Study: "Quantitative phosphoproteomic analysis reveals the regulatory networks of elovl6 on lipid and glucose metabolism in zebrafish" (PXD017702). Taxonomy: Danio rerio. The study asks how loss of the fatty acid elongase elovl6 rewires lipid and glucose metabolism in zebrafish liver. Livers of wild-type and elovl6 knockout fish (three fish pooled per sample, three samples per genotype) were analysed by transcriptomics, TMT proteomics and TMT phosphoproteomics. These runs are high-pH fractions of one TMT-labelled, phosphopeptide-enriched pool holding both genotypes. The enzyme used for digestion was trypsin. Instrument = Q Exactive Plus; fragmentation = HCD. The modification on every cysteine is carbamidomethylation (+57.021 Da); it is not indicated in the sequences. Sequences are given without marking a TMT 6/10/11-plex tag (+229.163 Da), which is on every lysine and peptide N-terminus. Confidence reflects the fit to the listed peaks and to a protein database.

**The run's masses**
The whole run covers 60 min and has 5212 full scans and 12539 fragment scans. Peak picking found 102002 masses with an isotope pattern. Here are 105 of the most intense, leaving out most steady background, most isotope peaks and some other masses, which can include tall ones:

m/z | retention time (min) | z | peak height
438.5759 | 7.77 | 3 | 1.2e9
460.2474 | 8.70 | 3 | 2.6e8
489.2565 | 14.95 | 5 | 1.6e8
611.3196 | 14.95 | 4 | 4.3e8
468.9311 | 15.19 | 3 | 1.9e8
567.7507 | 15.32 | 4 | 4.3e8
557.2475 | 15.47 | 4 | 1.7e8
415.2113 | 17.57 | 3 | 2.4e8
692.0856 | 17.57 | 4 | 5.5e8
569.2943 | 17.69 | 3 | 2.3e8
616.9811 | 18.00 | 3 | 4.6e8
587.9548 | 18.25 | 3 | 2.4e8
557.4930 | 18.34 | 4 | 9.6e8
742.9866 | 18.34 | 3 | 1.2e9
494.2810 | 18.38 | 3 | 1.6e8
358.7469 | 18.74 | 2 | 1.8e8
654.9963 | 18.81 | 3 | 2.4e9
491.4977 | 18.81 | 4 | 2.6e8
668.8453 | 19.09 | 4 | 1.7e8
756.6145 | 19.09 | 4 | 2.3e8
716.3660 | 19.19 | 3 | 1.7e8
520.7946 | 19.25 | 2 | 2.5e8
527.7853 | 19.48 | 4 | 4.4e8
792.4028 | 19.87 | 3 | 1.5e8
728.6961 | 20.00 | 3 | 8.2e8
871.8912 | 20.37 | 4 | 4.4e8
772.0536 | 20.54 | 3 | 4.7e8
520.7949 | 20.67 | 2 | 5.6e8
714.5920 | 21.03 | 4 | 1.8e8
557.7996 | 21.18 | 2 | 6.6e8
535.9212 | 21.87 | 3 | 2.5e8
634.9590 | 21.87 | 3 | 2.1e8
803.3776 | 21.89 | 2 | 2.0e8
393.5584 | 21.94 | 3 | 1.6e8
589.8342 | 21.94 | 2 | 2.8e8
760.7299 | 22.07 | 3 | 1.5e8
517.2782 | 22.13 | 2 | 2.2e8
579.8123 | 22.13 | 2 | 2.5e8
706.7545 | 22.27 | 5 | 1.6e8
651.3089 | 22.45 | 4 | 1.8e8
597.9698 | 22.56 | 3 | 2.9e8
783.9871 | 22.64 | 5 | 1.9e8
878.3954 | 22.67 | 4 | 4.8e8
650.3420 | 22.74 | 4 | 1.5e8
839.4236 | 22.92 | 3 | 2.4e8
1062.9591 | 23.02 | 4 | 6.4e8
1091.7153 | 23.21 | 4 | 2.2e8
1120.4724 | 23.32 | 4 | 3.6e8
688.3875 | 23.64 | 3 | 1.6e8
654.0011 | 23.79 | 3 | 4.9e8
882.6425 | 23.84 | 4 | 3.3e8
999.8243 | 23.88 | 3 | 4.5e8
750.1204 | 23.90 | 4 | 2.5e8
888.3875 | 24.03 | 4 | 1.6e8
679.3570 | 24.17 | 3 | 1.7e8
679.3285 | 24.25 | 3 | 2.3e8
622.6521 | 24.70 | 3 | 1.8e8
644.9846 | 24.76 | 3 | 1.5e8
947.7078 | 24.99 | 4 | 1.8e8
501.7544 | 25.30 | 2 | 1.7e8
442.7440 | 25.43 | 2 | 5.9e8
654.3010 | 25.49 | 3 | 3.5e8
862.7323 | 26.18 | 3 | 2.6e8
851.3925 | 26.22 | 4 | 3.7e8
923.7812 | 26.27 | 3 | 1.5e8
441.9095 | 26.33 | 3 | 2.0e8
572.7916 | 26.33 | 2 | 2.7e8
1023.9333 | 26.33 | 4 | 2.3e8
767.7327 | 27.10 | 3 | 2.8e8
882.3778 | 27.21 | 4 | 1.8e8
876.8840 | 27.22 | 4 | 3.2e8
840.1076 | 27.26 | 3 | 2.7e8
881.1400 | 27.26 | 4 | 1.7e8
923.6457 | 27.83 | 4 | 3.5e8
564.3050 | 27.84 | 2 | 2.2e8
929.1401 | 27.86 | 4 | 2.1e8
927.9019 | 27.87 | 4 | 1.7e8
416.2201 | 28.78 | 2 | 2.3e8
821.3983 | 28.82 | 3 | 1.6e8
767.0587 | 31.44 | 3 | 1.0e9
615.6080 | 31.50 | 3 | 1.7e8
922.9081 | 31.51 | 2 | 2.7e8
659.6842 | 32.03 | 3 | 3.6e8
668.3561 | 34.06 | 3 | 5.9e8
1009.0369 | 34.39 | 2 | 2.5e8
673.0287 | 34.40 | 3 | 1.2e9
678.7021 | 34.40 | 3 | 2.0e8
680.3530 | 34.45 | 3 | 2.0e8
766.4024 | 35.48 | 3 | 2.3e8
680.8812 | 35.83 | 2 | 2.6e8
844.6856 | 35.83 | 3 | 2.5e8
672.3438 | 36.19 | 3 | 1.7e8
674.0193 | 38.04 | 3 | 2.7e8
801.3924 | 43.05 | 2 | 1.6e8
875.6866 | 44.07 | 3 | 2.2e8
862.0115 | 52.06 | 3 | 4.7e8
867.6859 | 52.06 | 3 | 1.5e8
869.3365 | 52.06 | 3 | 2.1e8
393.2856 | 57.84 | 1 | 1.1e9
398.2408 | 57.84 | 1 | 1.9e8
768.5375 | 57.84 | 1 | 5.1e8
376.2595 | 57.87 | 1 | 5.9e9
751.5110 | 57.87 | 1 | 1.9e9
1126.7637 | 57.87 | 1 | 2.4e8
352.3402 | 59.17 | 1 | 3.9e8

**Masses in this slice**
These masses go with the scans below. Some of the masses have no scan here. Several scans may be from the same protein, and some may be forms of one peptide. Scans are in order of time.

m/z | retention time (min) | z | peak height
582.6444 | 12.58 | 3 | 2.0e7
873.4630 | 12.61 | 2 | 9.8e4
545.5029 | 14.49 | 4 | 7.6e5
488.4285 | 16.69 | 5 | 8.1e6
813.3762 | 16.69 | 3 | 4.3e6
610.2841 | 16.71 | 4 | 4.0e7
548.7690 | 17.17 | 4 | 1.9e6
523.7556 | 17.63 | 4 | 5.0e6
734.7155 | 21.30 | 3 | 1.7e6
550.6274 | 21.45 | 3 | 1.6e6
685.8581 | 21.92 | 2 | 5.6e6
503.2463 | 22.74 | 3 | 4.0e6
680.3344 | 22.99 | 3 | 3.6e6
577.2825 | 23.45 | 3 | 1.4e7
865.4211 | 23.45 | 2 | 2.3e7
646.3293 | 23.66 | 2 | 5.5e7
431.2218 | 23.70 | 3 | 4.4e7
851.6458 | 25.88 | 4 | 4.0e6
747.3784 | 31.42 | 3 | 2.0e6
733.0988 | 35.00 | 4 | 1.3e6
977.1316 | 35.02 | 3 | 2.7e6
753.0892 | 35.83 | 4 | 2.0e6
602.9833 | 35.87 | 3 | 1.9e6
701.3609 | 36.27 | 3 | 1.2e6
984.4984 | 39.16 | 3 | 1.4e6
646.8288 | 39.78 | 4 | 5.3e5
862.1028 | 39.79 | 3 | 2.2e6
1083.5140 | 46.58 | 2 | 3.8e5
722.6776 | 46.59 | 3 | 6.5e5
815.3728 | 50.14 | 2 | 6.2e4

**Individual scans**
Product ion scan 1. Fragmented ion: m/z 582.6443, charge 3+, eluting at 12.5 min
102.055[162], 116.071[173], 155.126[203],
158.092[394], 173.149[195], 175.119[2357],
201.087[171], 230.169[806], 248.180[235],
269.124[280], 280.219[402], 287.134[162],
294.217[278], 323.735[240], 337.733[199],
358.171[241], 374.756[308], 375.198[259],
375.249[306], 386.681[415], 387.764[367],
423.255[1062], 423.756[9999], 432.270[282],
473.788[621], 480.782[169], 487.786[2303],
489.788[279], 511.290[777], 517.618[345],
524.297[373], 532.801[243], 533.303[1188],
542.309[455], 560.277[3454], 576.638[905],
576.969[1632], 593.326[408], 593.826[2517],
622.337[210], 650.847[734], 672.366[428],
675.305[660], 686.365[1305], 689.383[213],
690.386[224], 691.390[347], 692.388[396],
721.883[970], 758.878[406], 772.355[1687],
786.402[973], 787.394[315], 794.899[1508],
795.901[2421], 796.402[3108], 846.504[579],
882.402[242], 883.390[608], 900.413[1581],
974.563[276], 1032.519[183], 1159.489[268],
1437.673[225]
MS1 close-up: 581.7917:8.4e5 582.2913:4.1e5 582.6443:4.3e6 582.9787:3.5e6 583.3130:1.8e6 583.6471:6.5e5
Matched peaks: y(1) at 175.119; y(3) at 375.198; y(6) at 560.277; y(7) at 675.305; y(8) at 772.355; y(8)++ at 386.681; y(9) at 900.413; y(12) at 1159.489; b(1)++ at 294.217; b(2)++ at 337.733; b(4) at 846.504; b(4)++ at 423.756; b(5) at 974.563; b(5)++ at 487.786; b(7)++ at 593.826; b(8)++ at 622.337; b(9)++ at 650.847; b(10)++ at 686.365; b(11)++ at 721.883; b(12)++ at 786.402; y(1)-NH3 at 158.092; y(2)-NH3 at 287.134; y(3)-NH3 at 358.171; y(9)-H2O at 882.402; y(9)-NH3 at 883.390; prec-H2O+++ at 576.638; prec-NH3+++ at 576.969; internal AE at 201.087; immonium E at 102.055; whole tag at 230.169
Top candidate: KSGDQPDGGAAER
Confidence: 99%
Source protein: Band 4.1-like protein 2 isoform X1 (wu:fi46h04, A0AC58I782)

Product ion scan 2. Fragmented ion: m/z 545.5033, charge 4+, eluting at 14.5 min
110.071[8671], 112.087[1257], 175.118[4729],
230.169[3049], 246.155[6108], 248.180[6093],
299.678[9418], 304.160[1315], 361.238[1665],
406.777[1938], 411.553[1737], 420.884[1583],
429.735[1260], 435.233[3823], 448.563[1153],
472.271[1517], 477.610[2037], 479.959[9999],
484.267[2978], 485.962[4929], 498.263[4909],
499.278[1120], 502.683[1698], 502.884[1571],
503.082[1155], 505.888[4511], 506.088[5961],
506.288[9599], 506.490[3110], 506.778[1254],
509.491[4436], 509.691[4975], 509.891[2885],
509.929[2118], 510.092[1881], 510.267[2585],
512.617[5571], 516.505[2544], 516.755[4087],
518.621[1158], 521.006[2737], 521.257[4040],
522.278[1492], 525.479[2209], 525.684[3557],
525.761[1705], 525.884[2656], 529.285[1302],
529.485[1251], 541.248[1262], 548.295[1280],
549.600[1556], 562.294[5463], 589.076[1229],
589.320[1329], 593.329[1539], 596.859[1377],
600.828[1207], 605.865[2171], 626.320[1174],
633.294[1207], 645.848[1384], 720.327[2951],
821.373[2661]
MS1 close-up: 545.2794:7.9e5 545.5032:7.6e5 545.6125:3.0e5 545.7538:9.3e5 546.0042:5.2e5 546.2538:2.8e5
Matched peaks: y(1) at 175.118; y(3) at 435.233; b(3)++ at 299.678; b(5)++ at 429.735; b(6)++ at 498.263; b(7)++ at 562.294; b(8)+++ at 420.884; y(5)-H3PO4 at 633.294; y(6)-H3PO4 at 720.327; y(7)-H3PO4 at 821.373; prec-H3PO4++++ at 521.006; prec-NH3++++ at 541.248; immonium H at 110.071; immonium R-NH3 at 112.087; whole tag at 230.169; prec-H3PO4++++ isotope at 521.257
Top candidate: RPDYPHQHTSES[+79.9663]PYR
Confidence: 90%
Lower-ranked matches: RPDYPHQHTS[+79.9663]ESPYR (confidence 5%)
Source protein: RNA-binding motif protein 14a (rbm14a, Q503D7)

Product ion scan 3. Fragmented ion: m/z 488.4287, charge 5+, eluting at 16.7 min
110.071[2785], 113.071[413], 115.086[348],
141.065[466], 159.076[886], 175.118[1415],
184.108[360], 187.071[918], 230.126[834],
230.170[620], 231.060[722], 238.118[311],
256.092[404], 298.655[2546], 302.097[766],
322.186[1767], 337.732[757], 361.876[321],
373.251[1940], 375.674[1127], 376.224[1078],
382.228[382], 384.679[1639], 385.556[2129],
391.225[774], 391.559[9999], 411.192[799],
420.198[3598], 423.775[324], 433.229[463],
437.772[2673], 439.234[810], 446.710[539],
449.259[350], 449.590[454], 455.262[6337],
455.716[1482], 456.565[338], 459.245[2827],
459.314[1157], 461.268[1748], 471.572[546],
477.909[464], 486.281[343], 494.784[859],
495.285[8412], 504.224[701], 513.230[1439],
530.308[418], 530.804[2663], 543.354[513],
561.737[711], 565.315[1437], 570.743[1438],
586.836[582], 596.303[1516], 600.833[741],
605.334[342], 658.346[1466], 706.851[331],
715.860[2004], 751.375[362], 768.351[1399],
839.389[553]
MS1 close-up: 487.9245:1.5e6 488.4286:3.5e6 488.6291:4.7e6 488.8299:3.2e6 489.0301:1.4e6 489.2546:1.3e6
Matched peaks: y(1) at 175.118; y(2) at 322.186; y(3) at 459.245; y(3)++ at 230.126; y(4) at 596.303; y(4)++ at 298.655; y(6) at 768.351; y(6)++ at 384.679; y(7) at 839.389; y(7)++ at 420.198; y(8)++ at 455.716; y(9)++ at 513.230; y(10)++ at 570.743; b(2)++ at 337.732; b(3)++ at 373.251; b(4)++ at 437.772; b(5)++ at 495.285; b(6)++ at 530.804; y(6)-H2O++ at 375.674; y(7)-H2O++ at 411.192; y(8)-H2O++ at 446.710; y(9)-H2O++ at 504.224; y(10)-H2O++ at 561.737; b(5)-H2O++ at 486.281; b(7)-H3PO4++ at 565.315; b(8)-H3PO4++ at 600.833; b(9)-H3PO4++ at 658.346; b(10)-H3PO4++ at 715.860; b(11)-H3PO4++ at 751.375; internal DA-CO at 159.076; internal DA at 187.071; internal DD at 231.060; internal ADD at 302.097; immonium H at 110.071; whole tag at 230.170
Top candidate: SKAEDAS[+79.9663]ADDAAGDHHFR
Confidence: 99%
Source protein: SERPINE1 mRNA-binding protein 1 isoform X1 (serbp1a, F1Q5Q3)

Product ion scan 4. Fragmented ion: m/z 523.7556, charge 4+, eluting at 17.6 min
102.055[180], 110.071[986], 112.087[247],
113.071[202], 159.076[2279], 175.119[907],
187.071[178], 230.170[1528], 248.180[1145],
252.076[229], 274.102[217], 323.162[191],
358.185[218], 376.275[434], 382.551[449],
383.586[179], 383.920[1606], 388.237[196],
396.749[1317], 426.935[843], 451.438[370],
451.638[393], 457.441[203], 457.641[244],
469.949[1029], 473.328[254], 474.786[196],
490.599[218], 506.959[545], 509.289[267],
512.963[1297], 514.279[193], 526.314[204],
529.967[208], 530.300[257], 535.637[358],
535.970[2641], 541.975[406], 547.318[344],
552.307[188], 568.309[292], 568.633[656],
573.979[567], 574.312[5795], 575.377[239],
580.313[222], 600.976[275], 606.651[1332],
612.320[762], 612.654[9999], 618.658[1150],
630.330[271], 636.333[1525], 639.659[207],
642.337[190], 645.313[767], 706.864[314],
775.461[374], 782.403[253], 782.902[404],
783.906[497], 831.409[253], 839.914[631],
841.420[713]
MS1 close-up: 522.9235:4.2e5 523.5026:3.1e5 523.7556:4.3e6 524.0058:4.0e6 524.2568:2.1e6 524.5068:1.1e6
Matched peaks: no assignments
Top candidate: unassigned

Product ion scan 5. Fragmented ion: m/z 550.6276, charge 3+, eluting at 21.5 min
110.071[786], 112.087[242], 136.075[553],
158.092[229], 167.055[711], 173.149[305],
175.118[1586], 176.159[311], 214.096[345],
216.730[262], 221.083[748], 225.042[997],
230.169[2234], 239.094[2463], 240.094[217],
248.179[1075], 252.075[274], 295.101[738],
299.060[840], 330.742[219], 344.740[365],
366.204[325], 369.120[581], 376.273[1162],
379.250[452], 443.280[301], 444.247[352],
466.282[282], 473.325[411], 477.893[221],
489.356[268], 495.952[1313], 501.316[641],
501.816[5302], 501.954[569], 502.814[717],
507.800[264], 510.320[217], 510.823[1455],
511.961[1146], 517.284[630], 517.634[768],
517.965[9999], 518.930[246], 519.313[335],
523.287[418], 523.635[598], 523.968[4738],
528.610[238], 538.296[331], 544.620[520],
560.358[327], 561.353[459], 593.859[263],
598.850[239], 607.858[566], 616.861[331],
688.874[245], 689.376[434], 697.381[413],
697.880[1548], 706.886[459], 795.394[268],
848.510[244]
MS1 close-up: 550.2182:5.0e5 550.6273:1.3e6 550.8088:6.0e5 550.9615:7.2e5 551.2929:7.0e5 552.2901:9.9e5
Matched peaks: y(1) at 175.118; y(4) at 538.296; y(6) at 795.394; b(2)++ at 344.740; y(1)-NH3 at 158.092; b(3)-H3PO4++ at 379.250; b(4)-H3PO4++ at 443.280; b(5)-H3PO4++ at 507.800; b(7)-H3PO4++ at 607.858; prec-H3PO4+++ at 517.965; prec-H2O+++ at 544.620; immonium R-NH3 at 112.087; immonium Y at 136.075; whole tag at 230.169
Top candidate: TKS[+79.9663]QESLYR
Confidence: 95%
Lower-ranked matches: T[+79.9663]KSQESLYR (confidence 5%)
Source protein: Phosphoinositide phospholipase C (plcd1b, A0A8M2BAJ8)

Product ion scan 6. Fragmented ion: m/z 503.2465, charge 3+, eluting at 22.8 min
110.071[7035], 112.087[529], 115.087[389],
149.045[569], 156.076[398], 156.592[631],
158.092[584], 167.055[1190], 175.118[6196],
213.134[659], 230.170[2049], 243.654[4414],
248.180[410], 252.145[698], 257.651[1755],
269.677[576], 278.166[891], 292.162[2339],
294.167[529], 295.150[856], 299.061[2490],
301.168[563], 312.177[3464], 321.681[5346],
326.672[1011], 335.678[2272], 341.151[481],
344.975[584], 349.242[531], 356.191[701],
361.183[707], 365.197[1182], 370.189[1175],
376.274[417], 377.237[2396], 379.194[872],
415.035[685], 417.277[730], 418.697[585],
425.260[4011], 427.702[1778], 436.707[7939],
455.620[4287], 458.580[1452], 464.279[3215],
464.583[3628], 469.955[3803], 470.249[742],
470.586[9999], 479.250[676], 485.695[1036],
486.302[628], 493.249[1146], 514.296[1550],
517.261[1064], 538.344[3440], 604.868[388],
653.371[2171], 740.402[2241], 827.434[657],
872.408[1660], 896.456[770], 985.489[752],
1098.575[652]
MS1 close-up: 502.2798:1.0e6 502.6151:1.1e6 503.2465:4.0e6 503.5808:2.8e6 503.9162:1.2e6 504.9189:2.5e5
Matched peaks: y(1) at 175.118; y(2) at 312.177; y(2)++ at 156.592; y(3) at 425.260; y(3)++ at 213.134; y(4) at 538.344; y(4)++ at 269.677; y(5) at 653.371; y(6) at 740.402; y(7) at 827.434; b(1) at 377.237; b(2) at 514.296; b(2)++ at 257.651; b(3)++ at 341.151; b(6)++ at 485.695; y(1)-NH3 at 158.092; y(2)-H2O at 294.167; y(2)-NH3 at 295.150; y(8)-H3PO4 at 896.456; y(9)-H3PO4++ at 517.261; b(3)-H3PO4++ at 292.162; b(4)-H3PO4++ at 335.678; b(5)-H3PO4++ at 379.194; b(6)-H3PO4 at 872.408; b(6)-H3PO4++ at 436.707; b(7)-H3PO4 at 985.489; b(7)-H3PO4++ at 493.249; b(8)-H3PO4 at 1098.575; a(1) at 349.242; a(2) at 486.302; prec-H3PO4+++ at 470.586; immonium H at 110.071; immonium R-NH3 at 112.087; whole tag at 230.170
Top candidate: FHS[+79.9663]SSDLIHR
Confidence: 98%
Source protein: Lateral signaling target protein 2 homolog (zfyve28, A0JMD2)

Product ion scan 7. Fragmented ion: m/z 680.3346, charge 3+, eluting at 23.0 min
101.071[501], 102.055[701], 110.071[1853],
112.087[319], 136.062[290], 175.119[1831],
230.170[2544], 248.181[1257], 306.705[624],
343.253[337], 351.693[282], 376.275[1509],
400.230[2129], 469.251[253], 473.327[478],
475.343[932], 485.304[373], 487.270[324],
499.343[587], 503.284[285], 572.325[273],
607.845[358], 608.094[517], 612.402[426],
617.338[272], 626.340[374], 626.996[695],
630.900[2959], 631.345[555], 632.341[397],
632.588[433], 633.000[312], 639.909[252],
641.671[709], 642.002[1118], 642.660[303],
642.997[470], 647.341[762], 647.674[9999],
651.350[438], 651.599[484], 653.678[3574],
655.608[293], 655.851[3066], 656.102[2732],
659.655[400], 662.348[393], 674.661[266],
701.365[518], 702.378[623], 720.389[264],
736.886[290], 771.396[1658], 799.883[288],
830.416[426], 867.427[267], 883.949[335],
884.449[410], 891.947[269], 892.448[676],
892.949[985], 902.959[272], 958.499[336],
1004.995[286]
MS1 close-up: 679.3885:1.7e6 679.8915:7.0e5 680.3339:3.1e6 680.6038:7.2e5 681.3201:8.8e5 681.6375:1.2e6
Matched peaks: y(1) at 175.119; y(3) at 400.230; b(1) at 343.253; b(2) at 503.284; b(3) at 631.345; b(4) at 702.378; b(6) at 958.499; b(10)++ at 736.886; y(4)-H3PO4 at 469.251; y(7)-H3PO4 at 884.449; y(13)-H3PO4++ at 799.883; b(11)-H3PO4++ at 771.396; b(13)-H3PO4++ at 883.949; prec-H3PO4+++ at 647.674; prec-NH3+++ at 674.661; immonium Q at 101.071; immonium R-NH3 at 112.087; whole tag at 230.170
Top candidate: LCQAQQVCVRS[+79.9663]PQR
Confidence: 99%
Source protein: Transmembrane channel-like protein 7 isoform X1 (tmc7, A0AC58G5Q4)

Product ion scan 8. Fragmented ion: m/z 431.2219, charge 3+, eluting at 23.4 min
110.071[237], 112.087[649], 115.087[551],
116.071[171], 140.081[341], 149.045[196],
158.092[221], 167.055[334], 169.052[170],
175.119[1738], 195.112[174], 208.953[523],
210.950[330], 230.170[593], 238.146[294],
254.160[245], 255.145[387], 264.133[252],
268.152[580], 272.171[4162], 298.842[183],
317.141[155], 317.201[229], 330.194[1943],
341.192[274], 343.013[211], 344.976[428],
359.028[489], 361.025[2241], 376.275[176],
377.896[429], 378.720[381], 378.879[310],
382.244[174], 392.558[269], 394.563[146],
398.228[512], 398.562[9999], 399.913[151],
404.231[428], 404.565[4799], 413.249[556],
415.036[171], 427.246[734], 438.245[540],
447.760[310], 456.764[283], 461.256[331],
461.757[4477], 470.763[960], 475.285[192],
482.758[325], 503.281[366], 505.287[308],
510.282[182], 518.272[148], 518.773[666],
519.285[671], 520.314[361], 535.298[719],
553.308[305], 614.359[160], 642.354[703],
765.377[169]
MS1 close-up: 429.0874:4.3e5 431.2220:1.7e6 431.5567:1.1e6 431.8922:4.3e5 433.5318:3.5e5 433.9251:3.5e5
Matched peaks: y(1) at 175.119; y(2) at 272.171; y(5)++ at 317.141; b(1) at 317.201; b(2) at 503.281; b(3)++ at 330.194; b(4)++ at 378.720; b(5)++ at 427.246; y(1)-NH3 at 158.092; y(2)-H2O at 254.160; y(2)-NH3 at 255.145; y(3)-H3PO4 at 341.192; y(4)-H3PO4 at 438.245; y(5)-H3PO4 at 535.298; y(5)-H3PO4++ at 268.152; b(3)-NH3 at 642.354; b(6)-H3PO4++ at 461.757; b(7)-H3PO4++ at 510.282; a(2) at 475.285; prec-H3PO4+++ at 398.562; internal PP at 195.112; immonium R-NH3 at 112.087; whole tag at 230.170
Top candidate: SWRPPS[+79.9663]PR
Confidence: 99%
Source protein: RNA helicase (ddx43, B8A609)

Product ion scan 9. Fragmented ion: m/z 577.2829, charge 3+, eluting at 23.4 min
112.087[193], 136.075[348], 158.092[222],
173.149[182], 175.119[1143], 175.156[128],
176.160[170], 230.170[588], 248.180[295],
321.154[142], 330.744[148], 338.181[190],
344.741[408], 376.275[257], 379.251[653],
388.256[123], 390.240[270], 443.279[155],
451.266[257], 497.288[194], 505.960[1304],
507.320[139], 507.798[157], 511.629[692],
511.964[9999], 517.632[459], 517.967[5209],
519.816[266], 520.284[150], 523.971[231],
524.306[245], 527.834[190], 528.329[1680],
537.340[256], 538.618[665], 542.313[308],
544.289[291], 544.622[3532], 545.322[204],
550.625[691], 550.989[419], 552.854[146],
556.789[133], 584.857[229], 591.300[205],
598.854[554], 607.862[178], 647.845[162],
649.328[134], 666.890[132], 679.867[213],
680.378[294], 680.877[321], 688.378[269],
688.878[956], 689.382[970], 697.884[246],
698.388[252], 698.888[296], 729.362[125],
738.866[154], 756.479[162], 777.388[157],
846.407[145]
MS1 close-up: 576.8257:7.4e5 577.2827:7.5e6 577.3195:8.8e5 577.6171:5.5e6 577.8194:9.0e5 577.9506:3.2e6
Matched peaks: y(1) at 175.119; y(2) at 338.181; y(3) at 451.266; b(2)++ at 344.741; b(5)++ at 556.789; y(1)-NH3 at 158.092; y(2)-NH3 at 321.154; y(4)-H3PO4 at 520.284; y(5)-H3PO4 at 649.328; y(6)-H3PO4 at 777.388; b(3)-H3PO4++ at 379.251; b(4)-H3PO4++ at 443.279; b(5)-H3PO4++ at 507.798; b(6)-H3PO4++ at 591.300; b(7)-H3PO4++ at 647.845; prec-H3PO4+++ at 544.622; immonium R-NH3 at 112.087; immonium Y at 136.075; whole tag at 230.170
Top candidate: TKS[+79.9663]QES[+79.9663]LYR
Confidence: 95%
Source protein: Phosphoinositide phospholipase C (plcd1b, A0A8M2BAJ8)

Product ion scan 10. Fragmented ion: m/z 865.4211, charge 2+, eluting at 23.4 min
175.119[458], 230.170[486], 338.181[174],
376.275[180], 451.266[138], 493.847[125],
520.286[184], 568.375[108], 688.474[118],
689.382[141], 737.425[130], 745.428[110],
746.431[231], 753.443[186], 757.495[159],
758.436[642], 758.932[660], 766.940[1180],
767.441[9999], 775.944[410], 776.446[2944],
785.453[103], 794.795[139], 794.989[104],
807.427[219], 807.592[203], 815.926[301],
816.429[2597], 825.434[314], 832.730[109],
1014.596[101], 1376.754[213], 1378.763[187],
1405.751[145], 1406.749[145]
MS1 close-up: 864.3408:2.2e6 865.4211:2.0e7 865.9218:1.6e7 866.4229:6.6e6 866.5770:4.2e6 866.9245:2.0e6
Same neutral mass as scan 9, in a different charge state and at about the same time. The peaks in common include that scan's y(1), y(2) and y(3).
Matched peaks: y(1) at 175.119; y(2) at 338.181; y(3) at 451.266; b(2) at 688.474; y(4)-H3PO4 at 520.286; b(3)-H3PO4 at 757.495; b(5)-H3PO4 at 1014.596; prec-H3PO4++ at 816.429; whole tag at 230.170
Top candidate: TKS[+79.9663]QES[+79.9663]LYR
Confidence: 95%
Source protein: Phosphoinositide phospholipase C (plcd1b, A0A8M2BAJ8)

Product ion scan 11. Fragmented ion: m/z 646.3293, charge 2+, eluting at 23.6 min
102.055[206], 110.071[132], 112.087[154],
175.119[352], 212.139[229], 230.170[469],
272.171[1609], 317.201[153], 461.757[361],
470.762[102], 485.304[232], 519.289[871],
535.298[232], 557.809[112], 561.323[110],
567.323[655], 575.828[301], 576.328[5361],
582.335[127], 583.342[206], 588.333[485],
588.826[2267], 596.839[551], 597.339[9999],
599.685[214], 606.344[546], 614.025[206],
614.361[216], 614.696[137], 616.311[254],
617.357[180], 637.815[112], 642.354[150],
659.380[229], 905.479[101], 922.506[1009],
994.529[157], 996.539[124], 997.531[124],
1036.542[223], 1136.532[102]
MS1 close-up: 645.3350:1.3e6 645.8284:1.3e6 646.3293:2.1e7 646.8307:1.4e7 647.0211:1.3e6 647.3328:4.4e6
The same neutral mass as scan 8, at another charge and at about the same time. Shared peaks include that scan's b(1), y(1) and y(2).
Matched peaks: y(1) at 175.119; y(2) at 272.171; b(1) at 317.201; b(3) at 659.380; y(5)-H3PO4 at 535.298; b(3)-NH3 at 642.354; b(6)-H3PO4 at 922.506; b(6)-H3PO4++ at 461.757; prec-H3PO4++ at 597.339; prec-NH3++ at 637.815; immonium R-NH3 at 112.087; whole tag at 230.170
Top candidate: SWRPPS[+79.9663]PR
Confidence: 99%
Source protein: RNA helicase (ddx43, B8A609)

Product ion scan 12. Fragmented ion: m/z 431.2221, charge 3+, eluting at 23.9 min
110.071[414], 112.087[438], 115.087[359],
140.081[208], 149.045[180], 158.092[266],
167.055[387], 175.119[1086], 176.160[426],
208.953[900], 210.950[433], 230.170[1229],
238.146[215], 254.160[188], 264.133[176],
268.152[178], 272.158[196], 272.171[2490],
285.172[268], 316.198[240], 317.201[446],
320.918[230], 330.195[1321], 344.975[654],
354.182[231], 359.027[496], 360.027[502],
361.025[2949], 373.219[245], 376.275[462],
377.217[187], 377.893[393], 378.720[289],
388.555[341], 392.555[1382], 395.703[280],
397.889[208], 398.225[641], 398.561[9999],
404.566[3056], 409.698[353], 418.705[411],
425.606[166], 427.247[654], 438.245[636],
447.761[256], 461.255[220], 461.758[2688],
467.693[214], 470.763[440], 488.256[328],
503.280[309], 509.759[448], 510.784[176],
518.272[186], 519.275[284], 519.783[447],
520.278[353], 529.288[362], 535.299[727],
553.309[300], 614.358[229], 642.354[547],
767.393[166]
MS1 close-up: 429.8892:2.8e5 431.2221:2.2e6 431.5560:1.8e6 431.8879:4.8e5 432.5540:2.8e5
The same neutral mass as scan 11, at another charge and at about the same time. Shared peaks include scan 11's b(1), y(1) and y(2).
Matched peaks: y(1) at 175.119; y(2) at 272.171; b(1) at 317.201; b(2) at 503.280; b(3)++ at 330.195; b(4)++ at 378.720; b(5)++ at 427.247; y(1)-NH3 at 158.092; y(2)-H2O at 254.160; y(4)-H3PO4 at 438.245; y(5)-H3PO4 at 535.299; y(5)-H3PO4++ at 268.152; b(3)-NH3 at 642.354; b(6)-H3PO4++ at 461.758; prec-H3PO4+++ at 398.561; immonium R-NH3 at 112.087; whole tag at 230.170
Top candidate: SWRPPS[+79.9663]PR
Confidence: 99%
Source protein: RNA helicase (ddx43, B8A609)

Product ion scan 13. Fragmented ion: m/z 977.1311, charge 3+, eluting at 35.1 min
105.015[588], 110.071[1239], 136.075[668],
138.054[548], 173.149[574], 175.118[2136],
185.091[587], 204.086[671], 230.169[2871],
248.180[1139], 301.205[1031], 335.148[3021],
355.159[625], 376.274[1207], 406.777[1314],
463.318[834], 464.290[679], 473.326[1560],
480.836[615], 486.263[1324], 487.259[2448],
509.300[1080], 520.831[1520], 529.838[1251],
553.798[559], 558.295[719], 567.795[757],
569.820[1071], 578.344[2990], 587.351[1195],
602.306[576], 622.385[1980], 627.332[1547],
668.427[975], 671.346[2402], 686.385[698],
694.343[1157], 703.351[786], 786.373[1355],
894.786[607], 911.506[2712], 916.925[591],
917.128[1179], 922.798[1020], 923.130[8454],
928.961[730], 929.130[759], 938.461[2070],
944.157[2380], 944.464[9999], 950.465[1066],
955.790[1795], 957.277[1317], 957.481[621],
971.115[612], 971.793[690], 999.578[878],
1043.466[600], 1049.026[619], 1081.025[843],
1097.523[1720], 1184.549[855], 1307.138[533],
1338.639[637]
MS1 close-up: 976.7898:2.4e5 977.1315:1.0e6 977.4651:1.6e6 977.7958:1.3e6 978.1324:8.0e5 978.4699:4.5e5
Matched peaks: y(1) at 175.118; y(5) at 671.346; y(6) at 786.373; y(9) at 1097.523; y(10) at 1184.549; b(5)++ at 569.820; b(6)++ at 627.332; b(11)++ at 916.925; b(3)-H3PO4++ at 406.777; b(4)-H3PO4++ at 463.318; b(5)-H3PO4++ at 520.831; b(6)-H3PO4++ at 578.344; b(8)-H3PO4++ at 686.385; b(15)-H3PO4++ at 1081.025; prec-H3PO4+++ at 944.464; prec-CH4SO+++ at 955.790; prec-H2O+++ at 971.115; immonium Y at 136.075; whole tag at 230.169
Top candidate: RKS[+79.9663]IDDSEM[+15.9949]ESPVDDVFYSR
Confidence: 99%
Source protein: Nuclear factor 1 (nfixa, A0AB13A7X8)

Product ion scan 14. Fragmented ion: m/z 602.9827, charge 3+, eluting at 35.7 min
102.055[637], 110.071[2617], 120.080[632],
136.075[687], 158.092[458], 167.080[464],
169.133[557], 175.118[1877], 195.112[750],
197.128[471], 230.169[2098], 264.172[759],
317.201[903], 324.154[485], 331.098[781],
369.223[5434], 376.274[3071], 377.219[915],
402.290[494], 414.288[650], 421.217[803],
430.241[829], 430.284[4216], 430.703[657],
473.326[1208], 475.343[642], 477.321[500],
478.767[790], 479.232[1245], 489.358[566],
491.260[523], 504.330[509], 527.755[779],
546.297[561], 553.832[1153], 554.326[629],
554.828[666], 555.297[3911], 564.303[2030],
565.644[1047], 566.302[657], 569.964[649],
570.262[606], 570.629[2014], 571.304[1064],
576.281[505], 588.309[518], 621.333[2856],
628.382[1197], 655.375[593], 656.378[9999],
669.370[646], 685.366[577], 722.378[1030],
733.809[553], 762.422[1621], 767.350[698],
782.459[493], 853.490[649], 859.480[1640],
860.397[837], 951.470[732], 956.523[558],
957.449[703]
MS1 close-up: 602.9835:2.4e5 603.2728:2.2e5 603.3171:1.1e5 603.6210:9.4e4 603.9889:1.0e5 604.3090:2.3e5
Matched peaks: y(1) at 175.118; y(3) at 369.223; y(8) at 860.397; y(8)++ at 430.703; y(9) at 957.449; y(9)++ at 479.232; y(10)++ at 527.755; y(11)++ at 576.281; b(1) at 317.201; b(2) at 430.284; b(4) at 656.378; y(1)-NH3 at 158.092; y(6)-H3PO4 at 566.302; y(8)-H3PO4 at 762.422; y(9)-H3PO4 at 859.480; y(9)-H3PO4++ at 430.241; y(10)-H3PO4 at 956.523; y(10)-H3PO4++ at 478.767; a(2) at 402.290; a(4) at 628.382; internal PV-CO at 169.133; internal PP at 195.112; internal PV at 197.128; internal PEP at 324.154; immonium E at 102.055; whole tag at 230.169
Top candidate: SLPEPPPPVGGT[+79.9663]PPR
Confidence: 99%
Source protein: Docking protein 1b (dok1b, Q6NY95)

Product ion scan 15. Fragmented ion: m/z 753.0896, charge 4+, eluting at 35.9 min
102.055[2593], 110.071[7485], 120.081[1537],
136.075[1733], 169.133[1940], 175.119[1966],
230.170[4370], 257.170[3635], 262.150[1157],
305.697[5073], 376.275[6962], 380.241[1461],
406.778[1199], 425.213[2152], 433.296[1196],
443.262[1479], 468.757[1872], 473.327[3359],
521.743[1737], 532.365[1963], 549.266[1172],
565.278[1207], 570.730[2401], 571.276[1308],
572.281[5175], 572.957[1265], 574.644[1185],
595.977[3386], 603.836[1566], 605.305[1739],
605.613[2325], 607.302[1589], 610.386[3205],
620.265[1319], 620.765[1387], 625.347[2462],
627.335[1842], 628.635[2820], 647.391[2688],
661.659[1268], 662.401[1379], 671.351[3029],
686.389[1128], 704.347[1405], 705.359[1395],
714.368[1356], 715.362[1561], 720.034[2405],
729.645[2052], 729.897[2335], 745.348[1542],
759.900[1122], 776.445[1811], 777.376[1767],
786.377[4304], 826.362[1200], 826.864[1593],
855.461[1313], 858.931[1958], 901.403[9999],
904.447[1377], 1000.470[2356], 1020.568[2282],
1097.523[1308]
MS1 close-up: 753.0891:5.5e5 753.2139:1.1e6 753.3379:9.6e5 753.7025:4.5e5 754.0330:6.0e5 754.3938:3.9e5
Compared with scan 13, the neutral mass is about 79.96 Da heavier. Recurring here: scan 13's b(6)++, y(1), y(5), y(6) and y(9).
Matched peaks: y(1) at 175.119; y(2) at 262.150; y(3) at 425.213; y(4) at 572.281; y(5) at 671.351; y(6) at 786.377; y(7) at 901.403; y(8) at 1000.470; y(9) at 1097.523; y(9)++ at 549.266; b(6)++ at 627.335; b(3)-H3PO4++ at 406.778; b(8)-H3PO4++ at 686.389; b(9)-H3PO4++ at 759.900; immonium E at 102.055; immonium F at 120.081; immonium Y at 136.075; whole tag at 230.170
Top candidate: RKS[+79.9663]IDDSEM[+15.9949]ES[+79.9663]PVDDVFYSR
Confidence: 98%
Source protein: Nuclear factor 1 (nfixa, A0AB13A7X8)

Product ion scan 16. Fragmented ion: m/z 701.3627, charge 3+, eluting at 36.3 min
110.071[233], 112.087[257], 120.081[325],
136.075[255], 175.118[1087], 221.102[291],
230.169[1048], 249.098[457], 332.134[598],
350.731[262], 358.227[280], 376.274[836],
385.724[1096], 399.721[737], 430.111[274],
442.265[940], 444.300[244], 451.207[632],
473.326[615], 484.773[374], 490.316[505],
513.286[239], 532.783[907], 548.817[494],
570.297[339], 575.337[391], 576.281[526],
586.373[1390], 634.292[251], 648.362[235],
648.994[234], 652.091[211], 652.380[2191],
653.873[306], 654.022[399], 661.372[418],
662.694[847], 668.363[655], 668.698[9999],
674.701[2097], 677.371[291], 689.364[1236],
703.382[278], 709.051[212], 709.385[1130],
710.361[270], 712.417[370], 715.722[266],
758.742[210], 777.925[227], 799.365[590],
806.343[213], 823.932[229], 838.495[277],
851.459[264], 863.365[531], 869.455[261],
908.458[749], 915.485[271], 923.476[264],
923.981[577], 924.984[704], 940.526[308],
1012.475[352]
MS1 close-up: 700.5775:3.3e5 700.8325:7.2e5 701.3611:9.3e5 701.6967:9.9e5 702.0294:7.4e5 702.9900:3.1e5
Matched peaks: y(1) at 175.118; y(5) at 710.361; y(7) at 908.458; y(8)++ at 532.783; y(11)++ at 703.382; b(1) at 358.227; b(6) at 923.476; y(14)-H3PO4++ at 823.932; b(5)-H3PO4 at 712.417; b(7)-H3PO4 at 940.526; b(8)-H3PO4++ at 548.817; b(12)-H3PO4++ at 777.925; b(13)-H3PO4++ at 851.459; b(14)-H3PO4++ at 915.485; prec-H3PO4+++ at 668.698; immonium R-NH3 at 112.087; immonium F at 120.081; immonium Y at 136.075; whole tag at 230.169
Top candidate: QAS[+79.9663]TLIDRPTPYFQR
Confidence: 60%
Lower-ranked matches: QAST[+79.9663]LIDRPTPYFQR (confidence 40%)
Source protein: Band 4.1-like protein 2 isoform X1 (wu:fi46h04, A0AC58I782)

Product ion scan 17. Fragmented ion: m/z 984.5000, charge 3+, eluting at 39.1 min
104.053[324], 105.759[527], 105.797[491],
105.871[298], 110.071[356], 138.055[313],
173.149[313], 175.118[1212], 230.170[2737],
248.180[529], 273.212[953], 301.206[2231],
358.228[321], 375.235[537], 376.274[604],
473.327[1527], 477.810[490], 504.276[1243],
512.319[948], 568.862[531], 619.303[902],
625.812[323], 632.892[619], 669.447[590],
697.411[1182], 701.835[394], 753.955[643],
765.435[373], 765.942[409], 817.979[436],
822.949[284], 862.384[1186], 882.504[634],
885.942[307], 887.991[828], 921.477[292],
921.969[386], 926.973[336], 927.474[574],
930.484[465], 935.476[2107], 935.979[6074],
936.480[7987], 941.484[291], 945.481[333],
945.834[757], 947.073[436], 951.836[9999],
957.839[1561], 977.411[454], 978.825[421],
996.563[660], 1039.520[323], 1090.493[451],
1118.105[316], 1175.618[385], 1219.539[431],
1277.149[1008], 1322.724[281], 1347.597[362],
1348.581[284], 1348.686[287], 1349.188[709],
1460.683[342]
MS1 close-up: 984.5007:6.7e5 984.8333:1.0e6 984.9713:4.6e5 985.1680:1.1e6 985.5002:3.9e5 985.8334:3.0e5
Matched peaks: y(1) at 175.118; y(3) at 375.235; y(4) at 504.276; y(5) at 619.303; y(7) at 862.384; y(8) at 977.411; y(9) at 1090.493; y(10) at 1219.539; y(11) at 1347.597; y(12) at 1460.683; b(1) at 301.206; b(5)++ at 477.810; y(20)-H3PO4++ at 1277.149; b(6)-H3PO4++ at 512.319; b(7)-H3PO4++ at 568.862; b(8)-H3PO4++ at 632.892; b(9)-H3PO4++ at 697.411; b(10)-H3PO4++ at 753.955; b(11)-H3PO4++ at 817.979; b(12)-H3PO4++ at 882.504; b(14)-H3PO4++ at 996.563; b(16)-H3PO4++ at 1118.105; b(17)-H3PO4++ at 1175.618; a(1) at 273.212; prec-H3PO4+++ at 951.836; prec-NH3+++ at 978.825; whole tag at 230.170
Top candidate: APAQKS[+79.9663]LQEIQELDQDDESLR
Confidence: 99%
Source protein: Rho GDP-dissociation inhibitor 1 (arhgdia, Q802W6)

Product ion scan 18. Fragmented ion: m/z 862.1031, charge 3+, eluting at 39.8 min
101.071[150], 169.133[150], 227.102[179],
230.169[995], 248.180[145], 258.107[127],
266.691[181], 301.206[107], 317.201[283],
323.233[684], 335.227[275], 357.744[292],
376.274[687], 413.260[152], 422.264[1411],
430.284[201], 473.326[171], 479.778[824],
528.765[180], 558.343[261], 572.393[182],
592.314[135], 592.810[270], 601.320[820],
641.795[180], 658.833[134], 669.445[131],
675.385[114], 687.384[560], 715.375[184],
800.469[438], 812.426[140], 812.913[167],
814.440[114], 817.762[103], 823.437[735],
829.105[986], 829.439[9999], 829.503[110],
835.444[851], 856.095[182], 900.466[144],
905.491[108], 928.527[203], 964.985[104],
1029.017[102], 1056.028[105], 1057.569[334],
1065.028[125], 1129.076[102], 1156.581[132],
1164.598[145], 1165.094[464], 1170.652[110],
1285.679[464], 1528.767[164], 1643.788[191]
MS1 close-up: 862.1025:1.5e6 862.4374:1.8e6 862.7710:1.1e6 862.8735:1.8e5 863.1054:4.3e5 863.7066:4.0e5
Matched peaks: y(1) at 376.274; y(2)++ at 266.691; y(3)++ at 323.233; y(6)++ at 528.765; b(1) at 317.201; b(2) at 430.284; b(3) at 558.343; b(4) at 687.384; b(5) at 800.469; b(6) at 928.527; b(7) at 1057.569; b(8) at 1170.652; b(9) at 1285.679; b(11) at 1528.767; b(12) at 1643.788; y(4)-H3PO4++ at 357.744; y(5)-H3PO4++ at 422.264; y(6)-H3PO4++ at 479.778; y(8)-H3PO4++ at 601.320; y(8)-NH3++ at 641.795; y(9)-H3PO4++ at 658.833; y(10)-H3PO4++ at 715.375; y(13)-H3PO4++ at 900.466; y(14)-H3PO4++ at 964.985; y(15)-H3PO4++ at 1029.017; b(16)-H3PO4++ at 1056.028; prec-H3PO4+++ at 829.439; prec-H2O+++ at 856.095; internal QE at 258.107; immonium Q at 101.071; whole tag at 230.169
Top candidate: SLQEIQELDQDDES[+79.9663]LRK
Confidence: 99%
Source protein: Rho GDP-dissociation inhibitor 1 (arhgdia, Q802W6)

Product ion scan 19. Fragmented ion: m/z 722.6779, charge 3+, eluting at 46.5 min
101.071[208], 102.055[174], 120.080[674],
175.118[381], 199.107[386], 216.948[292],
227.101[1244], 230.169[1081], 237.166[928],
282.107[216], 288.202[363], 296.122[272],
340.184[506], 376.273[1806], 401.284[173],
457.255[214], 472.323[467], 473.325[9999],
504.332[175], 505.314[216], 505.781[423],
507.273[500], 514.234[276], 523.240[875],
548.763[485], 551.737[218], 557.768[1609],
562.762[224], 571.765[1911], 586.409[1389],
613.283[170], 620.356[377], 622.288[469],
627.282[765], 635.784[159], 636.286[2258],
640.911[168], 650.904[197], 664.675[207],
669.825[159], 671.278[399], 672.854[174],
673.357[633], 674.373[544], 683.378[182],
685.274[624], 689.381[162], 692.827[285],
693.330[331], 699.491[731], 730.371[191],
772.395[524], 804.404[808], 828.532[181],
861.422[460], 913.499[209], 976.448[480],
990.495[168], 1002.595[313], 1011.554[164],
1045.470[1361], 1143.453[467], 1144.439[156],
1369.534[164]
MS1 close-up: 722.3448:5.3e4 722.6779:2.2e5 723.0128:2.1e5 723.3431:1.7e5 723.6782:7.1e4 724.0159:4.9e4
Matched peaks: y(1) at 376.273; y(2) at 473.325; y(2)++ at 237.166; y(3) at 586.409; y(4) at 699.491; y(5) at 828.532; y(14)+++ at 627.282; b(3) at 507.273; b(4) at 620.356; b(5)-H3PO4 at 689.381; b(6)-H3PO4 at 804.404; b(7)-H3PO4 at 861.422; b(8)-H3PO4 at 976.448; b(9)-H3PO4 at 1143.453; b(11)-H3PO4 at 1369.534; internal PE-CO at 199.107; internal PE at 227.101; internal PEL at 340.184; immonium E at 102.055; whole tag at 230.169
Top candidate: GGYLS[+79.9663]DGDS[+79.9663]PELLPK
Confidence: 99%
Source protein: Rho GTPase-activating protein SYDE1 (syde1, E7FA87)

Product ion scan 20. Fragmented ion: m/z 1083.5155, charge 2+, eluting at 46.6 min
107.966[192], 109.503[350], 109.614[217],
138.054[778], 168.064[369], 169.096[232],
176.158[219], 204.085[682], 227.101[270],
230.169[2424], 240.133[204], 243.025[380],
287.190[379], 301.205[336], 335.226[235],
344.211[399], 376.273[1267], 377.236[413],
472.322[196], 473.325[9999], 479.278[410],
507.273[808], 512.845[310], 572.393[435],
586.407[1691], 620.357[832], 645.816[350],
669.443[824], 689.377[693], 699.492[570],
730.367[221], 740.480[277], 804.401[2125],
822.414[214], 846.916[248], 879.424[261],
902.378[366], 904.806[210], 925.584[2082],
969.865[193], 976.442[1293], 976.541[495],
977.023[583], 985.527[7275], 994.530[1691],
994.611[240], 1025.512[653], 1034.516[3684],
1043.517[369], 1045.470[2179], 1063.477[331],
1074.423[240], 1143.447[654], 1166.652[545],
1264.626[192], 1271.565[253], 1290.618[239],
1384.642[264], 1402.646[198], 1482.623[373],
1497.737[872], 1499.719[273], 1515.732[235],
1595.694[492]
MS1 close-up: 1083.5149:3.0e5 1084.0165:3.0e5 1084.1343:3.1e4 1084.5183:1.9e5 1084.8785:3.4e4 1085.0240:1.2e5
Same neutral mass as scan 19, in a different charge state and at about the same time. Shared peaks include scan 19's b(3), b(4), y(1), y(2), y(3) and y(4).
Matched peaks: y(1) at 376.273; y(2) at 473.325; y(3) at 586.407; y(4) at 699.492; y(6) at 925.584; y(9) at 1264.626; b(1) at 287.190; b(2) at 344.211; b(3) at 507.273; b(4) at 620.357; b(6) at 902.378; b(8) at 1074.423; y(7)-H3PO4 at 994.611; y(9)-H3PO4 at 1166.652; b(5)-H3PO4 at 689.377; b(6)-H3PO4 at 804.401; b(8)-H3PO4 at 976.442; b(9)-H3PO4 at 1143.447; b(12)-H3PO4 at 1482.623; b(13)-H3PO4 at 1595.694; a(3) at 479.278; prec-H3PO4++ at 1034.516; internal PE at 227.101; whole tag at 230.169
Top candidate: GGYLS[+79.9663]DGDS[+79.9663]PELLPK
Confidence: 99%
Source protein: Rho GTPase-activating protein SYDE1 (syde1, E7FA87)

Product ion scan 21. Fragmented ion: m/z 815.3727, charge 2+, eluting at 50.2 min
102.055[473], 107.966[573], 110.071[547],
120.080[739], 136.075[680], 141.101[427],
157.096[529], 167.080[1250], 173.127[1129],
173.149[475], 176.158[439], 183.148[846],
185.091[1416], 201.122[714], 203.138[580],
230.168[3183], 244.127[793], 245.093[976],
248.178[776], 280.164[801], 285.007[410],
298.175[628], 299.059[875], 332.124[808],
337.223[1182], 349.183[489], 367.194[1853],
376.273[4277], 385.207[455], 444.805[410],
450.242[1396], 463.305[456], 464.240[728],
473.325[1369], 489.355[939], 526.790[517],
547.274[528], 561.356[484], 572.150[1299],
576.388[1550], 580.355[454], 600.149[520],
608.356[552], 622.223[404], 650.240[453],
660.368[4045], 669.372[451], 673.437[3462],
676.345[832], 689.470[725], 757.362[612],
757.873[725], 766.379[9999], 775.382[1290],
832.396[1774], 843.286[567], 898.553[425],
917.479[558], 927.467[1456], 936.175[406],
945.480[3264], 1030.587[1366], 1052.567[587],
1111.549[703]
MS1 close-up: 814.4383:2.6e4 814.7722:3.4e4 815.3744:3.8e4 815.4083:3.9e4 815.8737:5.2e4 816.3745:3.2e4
Matched peaks: no assignments
Top candidate: unknown

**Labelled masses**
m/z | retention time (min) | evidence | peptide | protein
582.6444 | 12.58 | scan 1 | KSGDQPDGGAAER | wu:fi46h04
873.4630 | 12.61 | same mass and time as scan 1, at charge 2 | KSGDQPDGGAAER | wu:fi46h04
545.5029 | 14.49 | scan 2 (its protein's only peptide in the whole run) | RPDYPHQHTSES[+79.9663]PYR (site uncertain) | rbm14a (rests on one peptide)
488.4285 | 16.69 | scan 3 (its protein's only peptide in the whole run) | SKAEDAS[+79.9663]ADDAAGDHHFR | serbp1a (rests on one peptide)
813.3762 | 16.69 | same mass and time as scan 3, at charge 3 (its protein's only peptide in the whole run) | SKAEDAS[+79.9663]ADDAAGDHHFR | serbp1a (rests on one peptide)
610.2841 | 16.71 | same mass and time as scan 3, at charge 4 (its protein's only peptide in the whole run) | SKAEDAS[+79.9663]ADDAAGDHHFR | serbp1a (rests on one peptide)
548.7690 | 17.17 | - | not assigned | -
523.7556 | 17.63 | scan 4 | not assigned | -
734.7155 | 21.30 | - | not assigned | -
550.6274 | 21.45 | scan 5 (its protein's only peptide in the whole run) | TKS[+79.9663]QESLYR (site uncertain) | plcd1b (rests on one peptide)
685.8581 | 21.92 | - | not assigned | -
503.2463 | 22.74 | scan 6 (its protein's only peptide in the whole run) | FHS[+79.9663]SSDLIHR | zfyve28 (rests on one peptide)
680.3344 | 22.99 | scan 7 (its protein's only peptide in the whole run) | LCQAQQVCVRS[+79.9663]PQR | tmc7 (rests on one peptide)
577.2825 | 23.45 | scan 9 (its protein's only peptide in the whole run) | TKS[+79.9663]QES[+79.9663]LYR | plcd1b (rests on one peptide)
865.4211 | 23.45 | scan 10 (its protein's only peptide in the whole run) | TKS[+79.9663]QES[+79.9663]LYR | plcd1b (rests on one peptide)
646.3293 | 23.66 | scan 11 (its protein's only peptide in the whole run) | SWRPPS[+79.9663]PR | ddx43 (rests on one peptide)
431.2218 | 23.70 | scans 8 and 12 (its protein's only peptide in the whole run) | SWRPPS[+79.9663]PR | ddx43 (rests on one peptide)
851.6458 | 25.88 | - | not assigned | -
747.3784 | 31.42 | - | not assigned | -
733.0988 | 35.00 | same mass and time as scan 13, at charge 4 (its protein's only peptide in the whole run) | RKS[+79.9663]IDDSEM[+15.9949]ESPVDDVFYSR | nfixa (rests on one peptide)
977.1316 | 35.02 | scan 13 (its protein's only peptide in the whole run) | RKS[+79.9663]IDDSEM[+15.9949]ESPVDDVFYSR | nfixa (rests on one peptide)
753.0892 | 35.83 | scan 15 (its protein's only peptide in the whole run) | RKS[+79.9663]IDDSEM[+15.9949]ES[+79.9663]PVDDVFYSR | nfixa (rests on one peptide)
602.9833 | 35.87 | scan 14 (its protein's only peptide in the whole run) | SLPEPPPPVGGT[+79.9663]PPR | dok1b (rests on one peptide)
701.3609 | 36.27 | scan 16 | QAS[+79.9663]TLIDRPTPYFQR (site uncertain) | wu:fi46h04
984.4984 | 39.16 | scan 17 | APAQKS[+79.9663]LQEIQELDQDDESLR | arhgdia
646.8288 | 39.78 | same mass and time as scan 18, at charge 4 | SLQEIQELDQDDES[+79.9663]LRK | arhgdia
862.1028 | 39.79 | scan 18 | SLQEIQELDQDDES[+79.9663]LRK | arhgdia
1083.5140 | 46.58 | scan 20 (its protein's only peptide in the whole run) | GGYLS[+79.9663]DGDS[+79.9663]PELLPK | syde1 (rests on one peptide)
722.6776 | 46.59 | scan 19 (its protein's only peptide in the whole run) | GGYLS[+79.9663]DGDS[+79.9663]PELLPK | syde1 (rests on one peptide)
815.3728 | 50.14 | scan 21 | not assigned | -

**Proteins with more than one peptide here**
- Scans 1 and 16: 2 peptides of Band 4.1-like protein 2 isoform X1 (wu:fi46h04, A0AC58I782). These scans cover residues 137-149 and 547-561 of its 1072 residues.
- Scans 17 and 18: 2 peptides of Rho GDP-dissociation inhibitor 1 (arhgdia, Q802W6). These scans cover residues 28-49 of its 203 residues.